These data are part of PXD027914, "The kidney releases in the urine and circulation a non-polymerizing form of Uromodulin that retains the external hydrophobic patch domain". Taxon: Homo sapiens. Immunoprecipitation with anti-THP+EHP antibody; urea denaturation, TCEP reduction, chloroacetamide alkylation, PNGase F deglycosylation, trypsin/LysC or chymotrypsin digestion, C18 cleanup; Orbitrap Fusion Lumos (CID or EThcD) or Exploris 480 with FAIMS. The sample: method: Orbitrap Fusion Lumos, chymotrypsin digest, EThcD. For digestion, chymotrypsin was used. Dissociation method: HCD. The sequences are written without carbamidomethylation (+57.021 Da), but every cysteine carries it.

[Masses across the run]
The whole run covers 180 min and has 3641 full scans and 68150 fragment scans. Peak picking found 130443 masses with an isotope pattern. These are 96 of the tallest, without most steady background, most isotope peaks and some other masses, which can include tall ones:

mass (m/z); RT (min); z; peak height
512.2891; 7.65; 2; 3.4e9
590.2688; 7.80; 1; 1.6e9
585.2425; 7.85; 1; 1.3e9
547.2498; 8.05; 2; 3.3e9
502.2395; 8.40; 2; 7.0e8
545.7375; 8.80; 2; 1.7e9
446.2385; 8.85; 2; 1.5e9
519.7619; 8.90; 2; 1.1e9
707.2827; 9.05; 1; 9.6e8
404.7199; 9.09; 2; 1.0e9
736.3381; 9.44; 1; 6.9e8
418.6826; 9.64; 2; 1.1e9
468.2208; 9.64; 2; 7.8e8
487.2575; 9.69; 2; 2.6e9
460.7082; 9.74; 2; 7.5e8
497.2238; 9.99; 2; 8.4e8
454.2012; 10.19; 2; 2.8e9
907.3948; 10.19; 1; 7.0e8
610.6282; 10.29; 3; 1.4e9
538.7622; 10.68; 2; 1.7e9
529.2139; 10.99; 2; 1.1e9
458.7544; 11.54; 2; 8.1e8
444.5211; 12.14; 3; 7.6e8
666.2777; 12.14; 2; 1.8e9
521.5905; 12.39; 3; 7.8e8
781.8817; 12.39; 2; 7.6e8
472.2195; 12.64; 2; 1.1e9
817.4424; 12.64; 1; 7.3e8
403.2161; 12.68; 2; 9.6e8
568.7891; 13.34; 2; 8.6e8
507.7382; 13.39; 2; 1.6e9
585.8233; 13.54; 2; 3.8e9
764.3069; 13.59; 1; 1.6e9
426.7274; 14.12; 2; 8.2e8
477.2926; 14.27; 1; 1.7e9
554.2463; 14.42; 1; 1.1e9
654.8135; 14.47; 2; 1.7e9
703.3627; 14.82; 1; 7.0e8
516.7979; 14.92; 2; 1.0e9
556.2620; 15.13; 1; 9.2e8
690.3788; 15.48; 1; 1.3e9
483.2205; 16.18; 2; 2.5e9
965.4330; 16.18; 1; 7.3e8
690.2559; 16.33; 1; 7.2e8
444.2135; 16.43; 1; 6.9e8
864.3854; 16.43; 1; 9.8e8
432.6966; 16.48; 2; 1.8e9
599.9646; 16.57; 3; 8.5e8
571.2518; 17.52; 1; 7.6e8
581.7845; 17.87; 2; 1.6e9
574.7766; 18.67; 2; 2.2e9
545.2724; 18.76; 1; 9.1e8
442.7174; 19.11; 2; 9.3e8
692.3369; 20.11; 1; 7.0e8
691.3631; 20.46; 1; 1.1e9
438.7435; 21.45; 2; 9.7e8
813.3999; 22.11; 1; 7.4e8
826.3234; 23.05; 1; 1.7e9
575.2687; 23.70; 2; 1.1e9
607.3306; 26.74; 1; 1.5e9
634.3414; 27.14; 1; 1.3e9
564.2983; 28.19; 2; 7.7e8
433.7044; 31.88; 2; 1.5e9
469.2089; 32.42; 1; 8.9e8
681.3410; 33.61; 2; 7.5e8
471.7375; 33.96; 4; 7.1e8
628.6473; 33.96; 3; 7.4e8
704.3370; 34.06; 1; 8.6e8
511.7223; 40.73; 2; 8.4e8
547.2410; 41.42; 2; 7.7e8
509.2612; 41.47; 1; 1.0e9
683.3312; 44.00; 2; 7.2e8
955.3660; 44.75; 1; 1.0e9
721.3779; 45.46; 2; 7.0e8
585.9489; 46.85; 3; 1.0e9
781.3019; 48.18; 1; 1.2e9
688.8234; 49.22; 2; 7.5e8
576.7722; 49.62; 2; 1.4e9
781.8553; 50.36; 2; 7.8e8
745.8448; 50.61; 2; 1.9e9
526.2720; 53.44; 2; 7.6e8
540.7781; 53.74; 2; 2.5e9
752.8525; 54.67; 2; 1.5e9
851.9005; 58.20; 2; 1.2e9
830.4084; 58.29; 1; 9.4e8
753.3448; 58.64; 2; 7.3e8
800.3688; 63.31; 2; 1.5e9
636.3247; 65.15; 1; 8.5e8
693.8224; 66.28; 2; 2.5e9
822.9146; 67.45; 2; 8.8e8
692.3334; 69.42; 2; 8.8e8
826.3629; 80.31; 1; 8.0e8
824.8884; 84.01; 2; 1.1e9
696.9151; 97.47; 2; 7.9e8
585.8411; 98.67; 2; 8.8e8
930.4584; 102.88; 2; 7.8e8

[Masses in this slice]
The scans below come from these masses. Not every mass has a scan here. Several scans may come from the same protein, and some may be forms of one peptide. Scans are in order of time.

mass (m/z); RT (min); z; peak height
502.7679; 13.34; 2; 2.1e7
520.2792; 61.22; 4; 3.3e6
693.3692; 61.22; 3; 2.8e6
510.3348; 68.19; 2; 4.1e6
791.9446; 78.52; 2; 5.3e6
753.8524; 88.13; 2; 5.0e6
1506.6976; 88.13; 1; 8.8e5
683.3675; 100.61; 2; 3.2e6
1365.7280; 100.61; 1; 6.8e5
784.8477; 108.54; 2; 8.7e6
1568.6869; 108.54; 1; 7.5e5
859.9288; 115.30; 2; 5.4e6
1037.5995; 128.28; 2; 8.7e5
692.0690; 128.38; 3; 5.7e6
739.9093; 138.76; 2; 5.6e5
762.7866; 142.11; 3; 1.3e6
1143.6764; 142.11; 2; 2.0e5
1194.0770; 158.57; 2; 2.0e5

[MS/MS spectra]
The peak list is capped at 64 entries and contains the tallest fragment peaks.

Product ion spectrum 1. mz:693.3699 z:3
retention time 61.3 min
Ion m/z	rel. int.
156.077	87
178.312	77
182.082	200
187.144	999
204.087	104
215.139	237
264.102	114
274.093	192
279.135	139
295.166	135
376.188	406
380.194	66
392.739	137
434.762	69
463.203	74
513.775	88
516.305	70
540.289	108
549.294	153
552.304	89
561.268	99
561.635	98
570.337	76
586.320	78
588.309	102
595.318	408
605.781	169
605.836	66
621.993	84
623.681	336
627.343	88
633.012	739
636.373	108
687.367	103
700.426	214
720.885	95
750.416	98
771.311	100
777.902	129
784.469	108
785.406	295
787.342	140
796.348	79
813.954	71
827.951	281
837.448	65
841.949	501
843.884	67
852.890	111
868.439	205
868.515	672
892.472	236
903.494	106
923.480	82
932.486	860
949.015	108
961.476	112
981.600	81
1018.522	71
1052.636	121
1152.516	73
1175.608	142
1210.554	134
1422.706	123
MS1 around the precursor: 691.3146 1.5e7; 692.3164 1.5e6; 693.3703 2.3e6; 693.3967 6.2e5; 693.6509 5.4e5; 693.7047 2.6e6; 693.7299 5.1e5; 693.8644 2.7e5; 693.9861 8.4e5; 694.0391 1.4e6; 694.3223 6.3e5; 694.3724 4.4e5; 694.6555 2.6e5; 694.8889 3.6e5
Proposed peptide: TIKGRLDFEDTKLHEIY
Certainty: secure, 99%
Fragment assignments: 182.082 -> y1, 187.144 -> a2, 215.139 -> b2, 295.166 -> y2, 376.188 -> int LDF, 380.194 -> int LHE, 392.739 -> b7^2+, 561.268 -> y4, 588.309 -> b10^2+, 621.993 -> y15^3+, 687.367 -> p-H2O^3+, 750.416 -> b13-H2O^2+, 784.469 -> b7, 827.951 -> b14^2+, 868.439 -> y14^2+, 892.472 -> b15^2+, 903.494 -> y7, 923.480 -> y15-H2O^2+, 932.486 -> y15^2+, 949.015 -> b16^2+, 1018.522 -> y8, 1175.608 -> b10

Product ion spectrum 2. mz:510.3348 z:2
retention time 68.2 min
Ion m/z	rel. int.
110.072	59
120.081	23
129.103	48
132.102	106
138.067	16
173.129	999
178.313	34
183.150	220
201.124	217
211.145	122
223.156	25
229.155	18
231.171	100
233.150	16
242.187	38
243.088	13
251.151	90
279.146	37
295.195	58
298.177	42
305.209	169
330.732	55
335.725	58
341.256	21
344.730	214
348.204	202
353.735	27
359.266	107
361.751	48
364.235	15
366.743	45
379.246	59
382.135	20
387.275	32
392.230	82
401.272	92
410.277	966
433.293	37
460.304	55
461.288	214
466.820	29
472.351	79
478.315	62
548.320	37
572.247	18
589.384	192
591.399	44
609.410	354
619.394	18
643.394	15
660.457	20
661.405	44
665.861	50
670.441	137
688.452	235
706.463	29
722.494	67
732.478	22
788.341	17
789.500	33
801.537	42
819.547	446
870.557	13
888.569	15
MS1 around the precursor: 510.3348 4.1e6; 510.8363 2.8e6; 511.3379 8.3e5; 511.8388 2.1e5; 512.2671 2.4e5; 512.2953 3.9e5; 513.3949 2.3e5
Proposed peptide: SLPIHIKVL
Certainty: secure, 99%
Fragment assignments: 110.072 -> Imm-H, 132.102 -> y1, 173.129 -> a2, 183.150 -> int LP-CO, 201.124 -> b2, 211.145 -> int LP, 223.156 -> int IH-CO, 231.171 -> y2, 242.187 -> int IK, 251.151 -> int IH, 298.177 -> b3, 305.209 -> y5^2+, 341.256 -> y3-H2O, 348.204 -> int PIH, 359.266 -> y3, 361.751 -> y6^2+, 364.235 -> int IHI, 379.246 -> int HIK, 410.277 -> y7^2+, 461.288 -> int LPIH, 466.820 -> y8^2+, 472.351 -> y4, 478.315 -> int HIKV, 548.320 -> b5, 589.384 -> int PIHIK, 609.410 -> y5, 643.394 -> b6-H2O, 661.405 -> b6, 688.452 -> int PIHIKV, 722.494 -> y6, 789.500 -> b7, 819.547 -> y7, 870.557 -> b8-H2O, 888.569 -> b8

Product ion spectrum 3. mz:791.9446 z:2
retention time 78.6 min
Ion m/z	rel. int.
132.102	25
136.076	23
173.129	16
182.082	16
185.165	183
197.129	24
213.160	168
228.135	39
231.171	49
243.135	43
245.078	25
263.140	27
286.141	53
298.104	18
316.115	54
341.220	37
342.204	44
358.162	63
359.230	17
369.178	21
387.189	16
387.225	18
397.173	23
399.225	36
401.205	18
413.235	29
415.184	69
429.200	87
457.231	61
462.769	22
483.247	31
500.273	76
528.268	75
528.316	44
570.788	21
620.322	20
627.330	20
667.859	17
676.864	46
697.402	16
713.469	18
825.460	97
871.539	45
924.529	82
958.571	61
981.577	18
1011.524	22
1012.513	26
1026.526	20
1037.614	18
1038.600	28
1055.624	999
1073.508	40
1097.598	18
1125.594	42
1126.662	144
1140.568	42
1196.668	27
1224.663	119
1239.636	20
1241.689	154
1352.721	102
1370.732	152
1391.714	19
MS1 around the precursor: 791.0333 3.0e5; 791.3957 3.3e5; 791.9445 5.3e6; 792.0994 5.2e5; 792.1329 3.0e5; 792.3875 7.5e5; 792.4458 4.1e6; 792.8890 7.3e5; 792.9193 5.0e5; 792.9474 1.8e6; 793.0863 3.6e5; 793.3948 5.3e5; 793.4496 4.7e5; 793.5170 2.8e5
Proposed peptide: VLEDAPSGTRVVQVL
Certainty: secure, 99%
Fragment assignments: 132.102 -> y1, 185.165 -> a2, 213.160 -> b2, 228.135 -> int VQ, 231.171 -> y2, 243.135 -> int LE, 245.078 -> int ED, 298.104 -> int EDA-H2O, 316.115 -> int EDA, 341.220 -> y3-H2O, 342.204 -> b3, 358.162 -> int LED, 359.230 -> y3, 429.200 -> int LEDA, 457.231 -> b4, 500.273 -> a5, 528.268 -> b5, 528.316 -> y10^2+, 667.859 -> b13-H2O^2+, 676.864 -> b13^2+, 713.469 -> y6, 871.539 -> y8, 958.571 -> y9, 1026.526 -> b10, 1037.614 -> y10-H2O, 1038.600 -> y10-NH3, 1055.624 -> y10, 1097.598 -> a11, 1125.594 -> b11, 1126.662 -> y11, 1196.668 -> a12, 1224.663 -> b12, 1241.689 -> y12, 1352.721 -> b13, 1370.732 -> y13

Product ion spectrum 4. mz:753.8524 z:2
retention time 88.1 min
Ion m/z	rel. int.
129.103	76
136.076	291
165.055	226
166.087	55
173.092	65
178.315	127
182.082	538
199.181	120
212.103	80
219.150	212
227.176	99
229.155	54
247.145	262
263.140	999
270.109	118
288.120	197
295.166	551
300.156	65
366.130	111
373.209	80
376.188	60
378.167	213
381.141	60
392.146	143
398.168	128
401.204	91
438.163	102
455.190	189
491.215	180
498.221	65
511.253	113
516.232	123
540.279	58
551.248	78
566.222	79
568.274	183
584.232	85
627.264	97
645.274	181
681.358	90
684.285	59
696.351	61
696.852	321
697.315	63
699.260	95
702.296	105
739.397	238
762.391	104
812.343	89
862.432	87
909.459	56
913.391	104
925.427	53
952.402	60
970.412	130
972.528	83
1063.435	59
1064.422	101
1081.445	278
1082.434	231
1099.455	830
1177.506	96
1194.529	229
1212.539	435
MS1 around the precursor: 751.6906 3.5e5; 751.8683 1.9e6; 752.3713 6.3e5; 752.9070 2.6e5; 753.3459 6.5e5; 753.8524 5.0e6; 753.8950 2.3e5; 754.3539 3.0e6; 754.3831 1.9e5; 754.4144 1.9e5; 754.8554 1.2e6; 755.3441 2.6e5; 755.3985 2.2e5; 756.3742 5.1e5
Proposed peptide: ATDLDEGPNGEIIY
Certainty: secure, 99%
Fragment assignments: 136.076 -> Imm-Y, 173.092 -> b2, 182.082 -> y1, 199.181 -> int II-CO, 212.103 -> int PN, 227.176 -> int II, 270.109 -> b3-H2O, 288.120 -> b3, 295.166 -> y2, 300.156 -> int GEI, 373.209 -> a4, 398.168 -> int EGPN, 401.204 -> b4, 498.221 -> b5-H2O, 511.253 -> int PNGEI, 516.232 -> b5, 627.264 -> b6-H2O, 645.274 -> b6, 684.285 -> b7-H2O, 702.296 -> b7, 862.432 -> y8, 913.391 -> b9, 952.402 -> b10-H2O, 970.412 -> b10, 1081.445 -> b11-H2O, 1082.434 -> b11-NH3, 1099.455 -> b11, 1194.529 -> b12-H2O, 1212.539 -> b12

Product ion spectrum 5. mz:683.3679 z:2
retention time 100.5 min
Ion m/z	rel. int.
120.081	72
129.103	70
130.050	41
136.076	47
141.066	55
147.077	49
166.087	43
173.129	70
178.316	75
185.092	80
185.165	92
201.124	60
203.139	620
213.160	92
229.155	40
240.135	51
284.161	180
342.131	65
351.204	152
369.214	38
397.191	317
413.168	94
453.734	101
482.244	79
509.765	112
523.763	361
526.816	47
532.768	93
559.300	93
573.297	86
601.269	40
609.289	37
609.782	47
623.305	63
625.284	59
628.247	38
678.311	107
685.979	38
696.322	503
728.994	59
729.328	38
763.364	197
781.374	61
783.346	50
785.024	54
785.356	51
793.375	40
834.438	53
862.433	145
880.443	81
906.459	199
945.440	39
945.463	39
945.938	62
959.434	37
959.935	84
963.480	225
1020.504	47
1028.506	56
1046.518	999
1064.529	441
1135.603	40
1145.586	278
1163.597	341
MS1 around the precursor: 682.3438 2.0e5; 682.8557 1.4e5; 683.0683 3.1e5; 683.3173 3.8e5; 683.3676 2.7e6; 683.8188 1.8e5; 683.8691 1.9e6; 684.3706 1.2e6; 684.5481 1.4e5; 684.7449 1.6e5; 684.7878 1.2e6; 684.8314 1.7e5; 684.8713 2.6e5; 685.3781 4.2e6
Proposed peptide: SPVPEDAPLGTVIA
Certainty: secure, 98%
Fragment assignments: 173.129 -> int TV-CO, 185.092 -> b2, 185.165 -> int VI-CO, 201.124 -> int TV, 203.139 -> y2, 213.160 -> int VI, 284.161 -> b3, 342.131 -> int PED, 369.214 -> int PLGT, 413.168 -> int PEDA, 609.289 -> int PVPEDA, 623.305 -> int PEDAPL, 625.284 -> b6, 678.311 -> b7-H2O, 696.322 -> b7, 793.375 -> b8, 906.459 -> b9, 945.463 -> b10-H2O, 963.480 -> b10, 1046.518 -> b11-H2O, 1064.529 -> b11, 1135.603 -> a12, 1145.586 -> b12-H2O, 1163.597 -> b12

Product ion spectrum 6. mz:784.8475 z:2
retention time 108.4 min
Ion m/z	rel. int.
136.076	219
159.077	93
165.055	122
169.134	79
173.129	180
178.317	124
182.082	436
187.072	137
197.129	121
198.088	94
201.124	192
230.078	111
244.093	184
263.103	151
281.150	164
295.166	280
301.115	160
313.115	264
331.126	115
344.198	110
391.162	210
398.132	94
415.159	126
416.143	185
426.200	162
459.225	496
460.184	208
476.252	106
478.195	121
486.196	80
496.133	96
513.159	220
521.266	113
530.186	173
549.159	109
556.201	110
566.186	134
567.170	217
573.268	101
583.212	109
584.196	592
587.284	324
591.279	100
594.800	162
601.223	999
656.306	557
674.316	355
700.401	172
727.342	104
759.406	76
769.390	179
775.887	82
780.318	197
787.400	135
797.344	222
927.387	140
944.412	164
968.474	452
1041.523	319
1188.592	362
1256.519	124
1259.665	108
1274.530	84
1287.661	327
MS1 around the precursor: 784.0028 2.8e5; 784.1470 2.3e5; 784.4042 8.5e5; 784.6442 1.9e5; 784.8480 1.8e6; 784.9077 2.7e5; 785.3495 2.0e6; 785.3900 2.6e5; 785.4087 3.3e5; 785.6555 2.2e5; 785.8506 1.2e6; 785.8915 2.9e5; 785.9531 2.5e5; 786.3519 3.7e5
Proposed peptide: DANDNAPVFN(+0.98)QSLY
Certainty: probable, 85%
Runners-up: DANDNAPVFNQ(+0.98)SLY (outside chance, 10%)
The fragments leave the site open.
Fragment assignments (top candidate): 136.076 -> Imm-Y, 159.077 -> a2, 182.082 -> y1, 187.072 -> b2, 295.166 -> y2, 301.115 -> b3, 313.115 -> int N(+0.98)QS-H2O, 331.126 -> int N(+0.98)QS, 344.198 -> int PVF, 391.162 -> int FN(+0.98)Q, 398.132 -> b4-H2O, 415.159 -> int ANDN, 416.143 -> b4, 459.225 -> int PVFN(+0.98), 478.195 -> int FN(+0.98)QS, 513.159 -> b5-NH3, 530.186 -> b5, 583.212 -> b6-H2O, 584.196 -> b6-NH3, 587.284 -> int PVFN(+0.98)Q, 601.223 -> b6, 674.316 -> int PVFN(+0.98)QS, 780.318 -> b8-NH3, 797.344 -> b8, 927.387 -> b9-NH3, 944.412 -> b9, 968.474 -> y8, 1256.519 -> b12-H2O, 1274.530 -> b12

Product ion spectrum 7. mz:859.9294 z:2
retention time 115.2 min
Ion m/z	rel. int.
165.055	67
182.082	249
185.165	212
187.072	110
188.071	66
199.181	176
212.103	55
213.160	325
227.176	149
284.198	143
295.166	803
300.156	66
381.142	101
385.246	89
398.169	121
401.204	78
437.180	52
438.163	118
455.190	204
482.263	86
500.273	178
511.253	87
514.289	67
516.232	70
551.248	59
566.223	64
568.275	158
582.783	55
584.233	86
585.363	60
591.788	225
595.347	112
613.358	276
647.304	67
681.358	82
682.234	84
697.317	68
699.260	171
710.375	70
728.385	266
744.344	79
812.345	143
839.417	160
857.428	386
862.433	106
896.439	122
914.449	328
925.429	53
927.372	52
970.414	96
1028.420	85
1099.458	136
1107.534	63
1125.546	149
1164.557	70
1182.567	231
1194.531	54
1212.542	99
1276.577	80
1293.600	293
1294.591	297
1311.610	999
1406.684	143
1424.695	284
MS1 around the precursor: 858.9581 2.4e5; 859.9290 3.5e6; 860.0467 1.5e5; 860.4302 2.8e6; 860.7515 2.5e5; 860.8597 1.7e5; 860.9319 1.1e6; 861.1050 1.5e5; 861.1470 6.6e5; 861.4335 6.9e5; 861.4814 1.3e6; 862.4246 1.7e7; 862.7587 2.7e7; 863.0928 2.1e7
Compared with scan 4, this peptide measures about 212.15 Da heavier. Shared peaks include scan 4's y1, y2 and y8. Moved by the same mass: scan 4's b2 to 385.246 (b4 here), b3 to 500.273 (b5 here), b4 to 613.358 (b6 here), b5 to 728.385 (b7 here), b6 to 857.428 (b8 here).
Proposed peptide: VLATDLDEGPNGEIIY
Certainty: secure, 99%
Fragment assignments: 182.082 -> y1, 185.165 -> a2, 187.072 -> int EG, 199.181 -> int II-CO, 212.103 -> int PN, 213.160 -> b2, 227.176 -> int II, 284.198 -> b3, 295.166 -> y2, 300.156 -> int GEI, 385.246 -> b4, 398.169 -> int EGPN, 401.204 -> int LATD, 482.263 -> b5-H2O, 500.273 -> b5, 511.253 -> int PNGEI, 585.363 -> a6, 595.347 -> b6-H2O, 613.358 -> b6, 710.375 -> b7-H2O, 728.385 -> b7, 839.417 -> b8-H2O, 857.428 -> b8, 862.433 -> y8, 896.439 -> b9-H2O, 914.449 -> b9, 1107.534 -> b11-H2O, 1125.546 -> b11, 1164.557 -> b12-H2O, 1182.567 -> b12, 1293.600 -> b13-H2O, 1294.591 -> b13-NH3, 1311.610 -> b13, 1406.684 -> b14-H2O, 1424.695 -> b14

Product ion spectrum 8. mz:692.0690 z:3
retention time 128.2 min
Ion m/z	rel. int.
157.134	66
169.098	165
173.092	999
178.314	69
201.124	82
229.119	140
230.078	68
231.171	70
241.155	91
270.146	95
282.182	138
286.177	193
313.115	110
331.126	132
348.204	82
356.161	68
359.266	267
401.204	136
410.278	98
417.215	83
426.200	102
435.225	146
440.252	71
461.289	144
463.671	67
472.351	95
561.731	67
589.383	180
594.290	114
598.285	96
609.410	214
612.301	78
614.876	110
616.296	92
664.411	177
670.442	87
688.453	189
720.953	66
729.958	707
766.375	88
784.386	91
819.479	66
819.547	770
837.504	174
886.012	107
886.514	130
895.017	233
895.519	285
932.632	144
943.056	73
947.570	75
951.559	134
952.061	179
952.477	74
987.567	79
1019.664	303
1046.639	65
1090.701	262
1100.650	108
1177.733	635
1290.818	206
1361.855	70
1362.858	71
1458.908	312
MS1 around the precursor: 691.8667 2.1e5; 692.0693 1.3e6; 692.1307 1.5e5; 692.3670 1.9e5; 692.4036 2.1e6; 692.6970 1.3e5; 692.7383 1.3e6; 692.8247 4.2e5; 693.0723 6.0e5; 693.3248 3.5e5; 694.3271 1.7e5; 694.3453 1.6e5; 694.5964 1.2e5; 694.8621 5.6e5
Compared with scan 2, the neutral mass is about 1054.53 Da heavier. Recurring here: that scan's y2, y3, y4, y5, y7 and y7^2+.
Proposed peptide: TALDGGTPALSASLPIHIKVL
Certainty: secure, 99%
Fragment assignments: 169.098 -> int PA, 173.092 -> b2, 201.124 -> int LS, 229.119 -> int LD, 230.078 -> int DGG, 231.171 -> y2, 270.146 -> int TPA, 282.182 -> int PAL, 286.177 -> b3, 331.126 -> int DGGT, 348.204 -> int PIH, 359.266 -> y3, 401.204 -> b4, 410.278 -> y7^2+, 440.252 -> int PALSA, 461.289 -> int LPIH, 472.351 -> y4, 589.383 -> int PIHIK, 598.285 -> b7-H2O, 609.410 -> y5, 616.296 -> b7, 688.453 -> int PIHIKV, 720.953 -> y14-H2O^2+, 729.958 -> y14^2+, 766.375 -> b9-H2O, 784.386 -> b9, 819.547 -> y7, 837.504 -> y17^2+, 886.012 -> y18-H2O^2+, 886.514 -> y18-H2O^2+ isotope, 895.017 -> y18^2+, 895.519 -> y18^2+ isotope, 932.632 -> y8, 951.559 -> y19^2+, 952.061 -> y19^2+ isotope, 1019.664 -> y9, 1090.701 -> y10, 1177.733 -> y11, 1290.818 -> y12, 1361.855 -> y13, 1362.858 -> y13 isotope, 1458.908 -> y14

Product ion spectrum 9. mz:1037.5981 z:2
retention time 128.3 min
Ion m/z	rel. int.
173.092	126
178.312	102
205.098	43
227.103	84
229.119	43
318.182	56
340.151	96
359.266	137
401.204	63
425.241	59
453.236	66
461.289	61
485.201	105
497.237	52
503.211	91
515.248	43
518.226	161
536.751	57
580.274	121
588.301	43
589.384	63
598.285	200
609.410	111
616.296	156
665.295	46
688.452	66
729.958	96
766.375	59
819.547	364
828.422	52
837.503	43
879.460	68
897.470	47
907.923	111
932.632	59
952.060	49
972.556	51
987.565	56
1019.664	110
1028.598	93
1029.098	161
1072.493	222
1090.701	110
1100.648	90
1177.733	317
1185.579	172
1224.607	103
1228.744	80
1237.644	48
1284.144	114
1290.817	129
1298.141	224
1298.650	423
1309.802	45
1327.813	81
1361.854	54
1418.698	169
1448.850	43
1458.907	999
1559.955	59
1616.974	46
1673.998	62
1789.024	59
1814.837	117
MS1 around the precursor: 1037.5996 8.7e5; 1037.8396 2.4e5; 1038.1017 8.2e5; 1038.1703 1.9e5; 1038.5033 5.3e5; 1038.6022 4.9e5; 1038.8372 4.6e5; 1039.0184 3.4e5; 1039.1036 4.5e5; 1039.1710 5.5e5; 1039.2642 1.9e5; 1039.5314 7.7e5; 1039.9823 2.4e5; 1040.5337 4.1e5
Same neutral mass as scan 8, at another charge and at about the same time. Recurring here: scan 8's y9, y10, y11, y12, y13, y14, y14^2+ and y17^2+.
Proposed peptide: TALDGGTPALSASLPIHIKVL
Certainty: secure, 99%
Fragment assignments: 173.092 -> b2, 229.119 -> int LD, 359.266 -> y3, 401.204 -> b4, 461.289 -> int LPIH, 497.237 -> b6-H2O, 515.248 -> b6, 588.301 -> a7, 589.384 -> int PIHIK, 598.285 -> b7-H2O, 609.410 -> y5, 616.296 -> b7, 688.452 -> int PIHIKV, 729.958 -> y14^2+, 766.375 -> b9-H2O, 819.547 -> y7, 837.503 -> y17^2+, 879.460 -> b10-H2O, 897.470 -> b10, 932.632 -> y8, 1019.664 -> y9, 1028.598 -> p-H2O^2+, 1029.098 -> p-NH3^2+, 1090.701 -> y10, 1177.733 -> y11, 1237.644 -> b14-H2O, 1290.817 -> y12, 1361.854 -> y13, 1458.907 -> y14, 1559.955 -> y15, 1616.974 -> y16, 1673.998 -> y17, 1789.024 -> y18

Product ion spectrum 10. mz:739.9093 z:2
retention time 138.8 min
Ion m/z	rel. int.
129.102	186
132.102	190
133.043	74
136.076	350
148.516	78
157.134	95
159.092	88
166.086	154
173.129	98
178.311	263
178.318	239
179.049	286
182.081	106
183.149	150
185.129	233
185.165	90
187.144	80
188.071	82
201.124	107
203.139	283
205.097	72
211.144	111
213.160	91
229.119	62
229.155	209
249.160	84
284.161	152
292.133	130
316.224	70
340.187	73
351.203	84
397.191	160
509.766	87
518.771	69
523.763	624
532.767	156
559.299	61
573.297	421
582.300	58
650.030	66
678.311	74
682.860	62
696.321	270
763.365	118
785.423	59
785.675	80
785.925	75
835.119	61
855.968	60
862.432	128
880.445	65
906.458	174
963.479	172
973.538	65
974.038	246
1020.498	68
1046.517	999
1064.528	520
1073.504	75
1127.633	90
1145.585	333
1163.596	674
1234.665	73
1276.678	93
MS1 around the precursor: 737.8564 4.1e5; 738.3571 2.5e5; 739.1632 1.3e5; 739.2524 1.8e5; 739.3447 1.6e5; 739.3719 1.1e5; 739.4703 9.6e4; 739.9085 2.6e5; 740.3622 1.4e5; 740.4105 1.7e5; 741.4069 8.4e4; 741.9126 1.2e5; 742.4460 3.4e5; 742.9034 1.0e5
Against scan 5, the neutral mass is about 113.08 Da heavier. Shared peaks include that scan's b3, b7, b9, b10, b11 and b12. Shifted by that mass: that scan's y2 to 316.224 (y3 here).
Proposed peptide: SPVPEDAPLGTVIAL
Certainty: secure, 99%
Fragment assignments: 132.102 -> y1, 185.129 -> y2-H2O, 203.139 -> y2, 284.161 -> b3, 316.224 -> y3, 678.311 -> b7-H2O, 696.321 -> b7, 906.458 -> b9, 963.479 -> b10, 1046.517 -> b11-H2O, 1064.528 -> b11, 1145.585 -> b12-H2O, 1163.596 -> b12, 1276.678 -> b13

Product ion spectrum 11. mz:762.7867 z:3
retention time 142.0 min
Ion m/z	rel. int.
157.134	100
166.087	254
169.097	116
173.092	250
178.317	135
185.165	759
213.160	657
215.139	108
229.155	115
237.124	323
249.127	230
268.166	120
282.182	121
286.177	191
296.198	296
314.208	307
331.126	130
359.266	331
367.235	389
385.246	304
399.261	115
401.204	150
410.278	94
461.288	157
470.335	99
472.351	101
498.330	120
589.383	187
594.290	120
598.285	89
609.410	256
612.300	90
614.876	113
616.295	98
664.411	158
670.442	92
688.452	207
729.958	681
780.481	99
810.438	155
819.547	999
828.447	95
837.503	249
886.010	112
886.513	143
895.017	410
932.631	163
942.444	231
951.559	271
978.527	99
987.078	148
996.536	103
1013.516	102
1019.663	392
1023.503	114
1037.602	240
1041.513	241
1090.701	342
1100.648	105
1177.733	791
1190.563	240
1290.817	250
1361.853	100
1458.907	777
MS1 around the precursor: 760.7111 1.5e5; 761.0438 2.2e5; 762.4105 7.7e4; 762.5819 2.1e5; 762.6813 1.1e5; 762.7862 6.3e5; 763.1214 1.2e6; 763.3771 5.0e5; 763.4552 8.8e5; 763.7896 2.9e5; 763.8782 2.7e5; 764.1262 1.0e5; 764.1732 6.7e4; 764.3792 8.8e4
Relative to scan 8, the neutral mass is about 212.15 Da heavier. Recurring here: scan 8's y11, y12, y13, y14, y14^2+, y17^2+, y18^2+ and y19^2+. Moved by the same mass: scan 8's b2 to 385.246 (b4 here), b3 to 498.330 (b5 here), b7 to 828.447 (b9 here), b9 to 996.536 (b11 here).
Proposed peptide: VLTALDGGTPALSASLPIHIKVL
Certainty: secure, 99%
Fragment assignments: 169.097 -> int PA, 173.092 -> int TA, 185.165 -> a2, 213.160 -> b2, 215.139 -> int LT, 268.166 -> int LTA-H2O, 282.182 -> int PAL, 286.177 -> int LTA, 296.198 -> b3-H2O, 314.208 -> b3, 331.126 -> int DGGT, 359.266 -> y3, 367.235 -> b4-H2O, 385.246 -> b4, 399.261 -> int LTAL, 401.204 -> int TALD, 410.278 -> y7^2+, 461.288 -> int LPIH, 470.335 -> a5, 472.351 -> y4, 498.330 -> b5, 589.383 -> int PIHIK, 609.410 -> y5, 688.452 -> int PIHIKV, 729.958 -> y14^2+, 780.481 -> y15^2+, 810.438 -> b9-H2O, 819.547 -> y7, 828.447 -> b9, 837.503 -> y17^2+, 886.010 -> y18-H2O^2+, 886.513 -> y18-H2O^2+ isotope, 895.017 -> y18^2+, 932.631 -> y8, 951.559 -> y19^2+, 978.527 -> b11-H2O, 987.078 -> y20^2+, 996.536 -> b11, 1019.663 -> y9, 1037.602 -> y21^2+, 1090.701 -> y10, 1177.733 -> y11, 1290.817 -> y12, 1361.853 -> y13, 1458.907 -> y14

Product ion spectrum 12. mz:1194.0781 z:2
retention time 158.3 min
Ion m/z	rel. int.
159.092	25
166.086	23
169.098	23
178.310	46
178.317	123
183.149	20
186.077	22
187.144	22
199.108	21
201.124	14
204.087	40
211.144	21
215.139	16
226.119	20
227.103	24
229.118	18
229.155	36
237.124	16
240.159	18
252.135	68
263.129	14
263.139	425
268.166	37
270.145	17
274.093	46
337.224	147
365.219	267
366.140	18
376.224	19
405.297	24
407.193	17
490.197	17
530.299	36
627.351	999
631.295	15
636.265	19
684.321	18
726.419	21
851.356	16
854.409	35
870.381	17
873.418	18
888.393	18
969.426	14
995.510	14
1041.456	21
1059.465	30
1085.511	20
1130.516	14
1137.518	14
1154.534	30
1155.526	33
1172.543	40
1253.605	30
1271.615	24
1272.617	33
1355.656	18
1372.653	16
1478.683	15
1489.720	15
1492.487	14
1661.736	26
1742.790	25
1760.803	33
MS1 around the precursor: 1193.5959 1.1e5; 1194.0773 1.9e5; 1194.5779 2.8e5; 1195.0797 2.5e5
Proposed peptide: SVTDLDAGENGLVTCEVPPGLPF
Certainty: secure, 99%
Fragment assignments: 166.086 -> y1, 169.098 -> b2-H2O, 183.149 -> int LP-CO, 201.124 -> int VT, 211.144 -> int LP, 229.118 -> int DL, 252.135 -> int PPG, 263.139 -> y2, 268.166 -> int PGL, 270.145 -> b3-H2O, 365.219 -> int PPGL, 376.224 -> y3, 490.197 -> int VTCE, 530.299 -> y5, 627.351 -> y6, 631.295 -> b6, 684.321 -> b7-H2O, 726.419 -> y7, 870.381 -> b9-H2O, 888.393 -> b9, 1041.456 -> b11-H2O, 1059.465 -> b11, 1154.534 -> b12-H2O, 1155.526 -> b12-NH3, 1172.543 -> b12, 1253.605 -> b13-H2O, 1271.615 -> b13, 1272.617 -> b13 isotope, 1372.653 -> b14, 1661.736 -> b16, 1742.790 -> b17-H2O, 1760.803 -> b17

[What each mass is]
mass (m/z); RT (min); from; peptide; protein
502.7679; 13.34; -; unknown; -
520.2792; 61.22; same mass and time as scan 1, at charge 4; TIKGRLDFEDTKLHEIY; PCDHGC3
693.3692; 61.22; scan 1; TIKGRLDFEDTKLHEIY; PCDHGC3
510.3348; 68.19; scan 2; SLPIHIKVL; PCDHGC3
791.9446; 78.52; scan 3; VLEDAPSGTRVVQVL; PCDHGC3
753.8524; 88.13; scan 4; ATDLDEGPNGEIIY; PCDHGC3
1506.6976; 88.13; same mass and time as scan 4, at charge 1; ATDLDEGPNGEIIY; PCDHGC3
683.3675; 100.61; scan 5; SPVPEDAPLGTVIA; PCDHGC3
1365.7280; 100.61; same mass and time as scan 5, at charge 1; SPVPEDAPLGTVIA; PCDHGC3
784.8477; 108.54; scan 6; DANDNAPVFN(+0.98)QSLY (site uncertain); PCDHGC3
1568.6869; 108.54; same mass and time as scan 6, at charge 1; DANDNAPVFN(+0.98)QSLY (site uncertain); PCDHGC3
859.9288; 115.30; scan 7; VLATDLDEGPNGEIIY; PCDHGC3
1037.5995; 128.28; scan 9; TALDGGTPALSASLPIHIKVL; PCDHGC3
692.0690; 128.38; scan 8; TALDGGTPALSASLPIHIKVL; PCDHGC3
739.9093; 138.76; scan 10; SPVPEDAPLGTVIAL; PCDHGC3
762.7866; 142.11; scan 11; VLTALDGGTPALSASLPIHIKVL; PCDHGC3
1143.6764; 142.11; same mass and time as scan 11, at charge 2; VLTALDGGTPALSASLPIHIKVL; PCDHGC3
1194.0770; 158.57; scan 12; SVTDLDAGENGLVTCEVPPGLPF; PCDHGC3

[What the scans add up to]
- Scans 1, 2, 3, 4, 5, 6, 7, 8, 9, 10, 11 and 12: 11 peptides of Protocadherin gamma-C3 (PCDHGC3, Q9UN70). These scans cover residues 213-249, 253-281, 305-321, 359-373 and 375-397 of its 934 residues.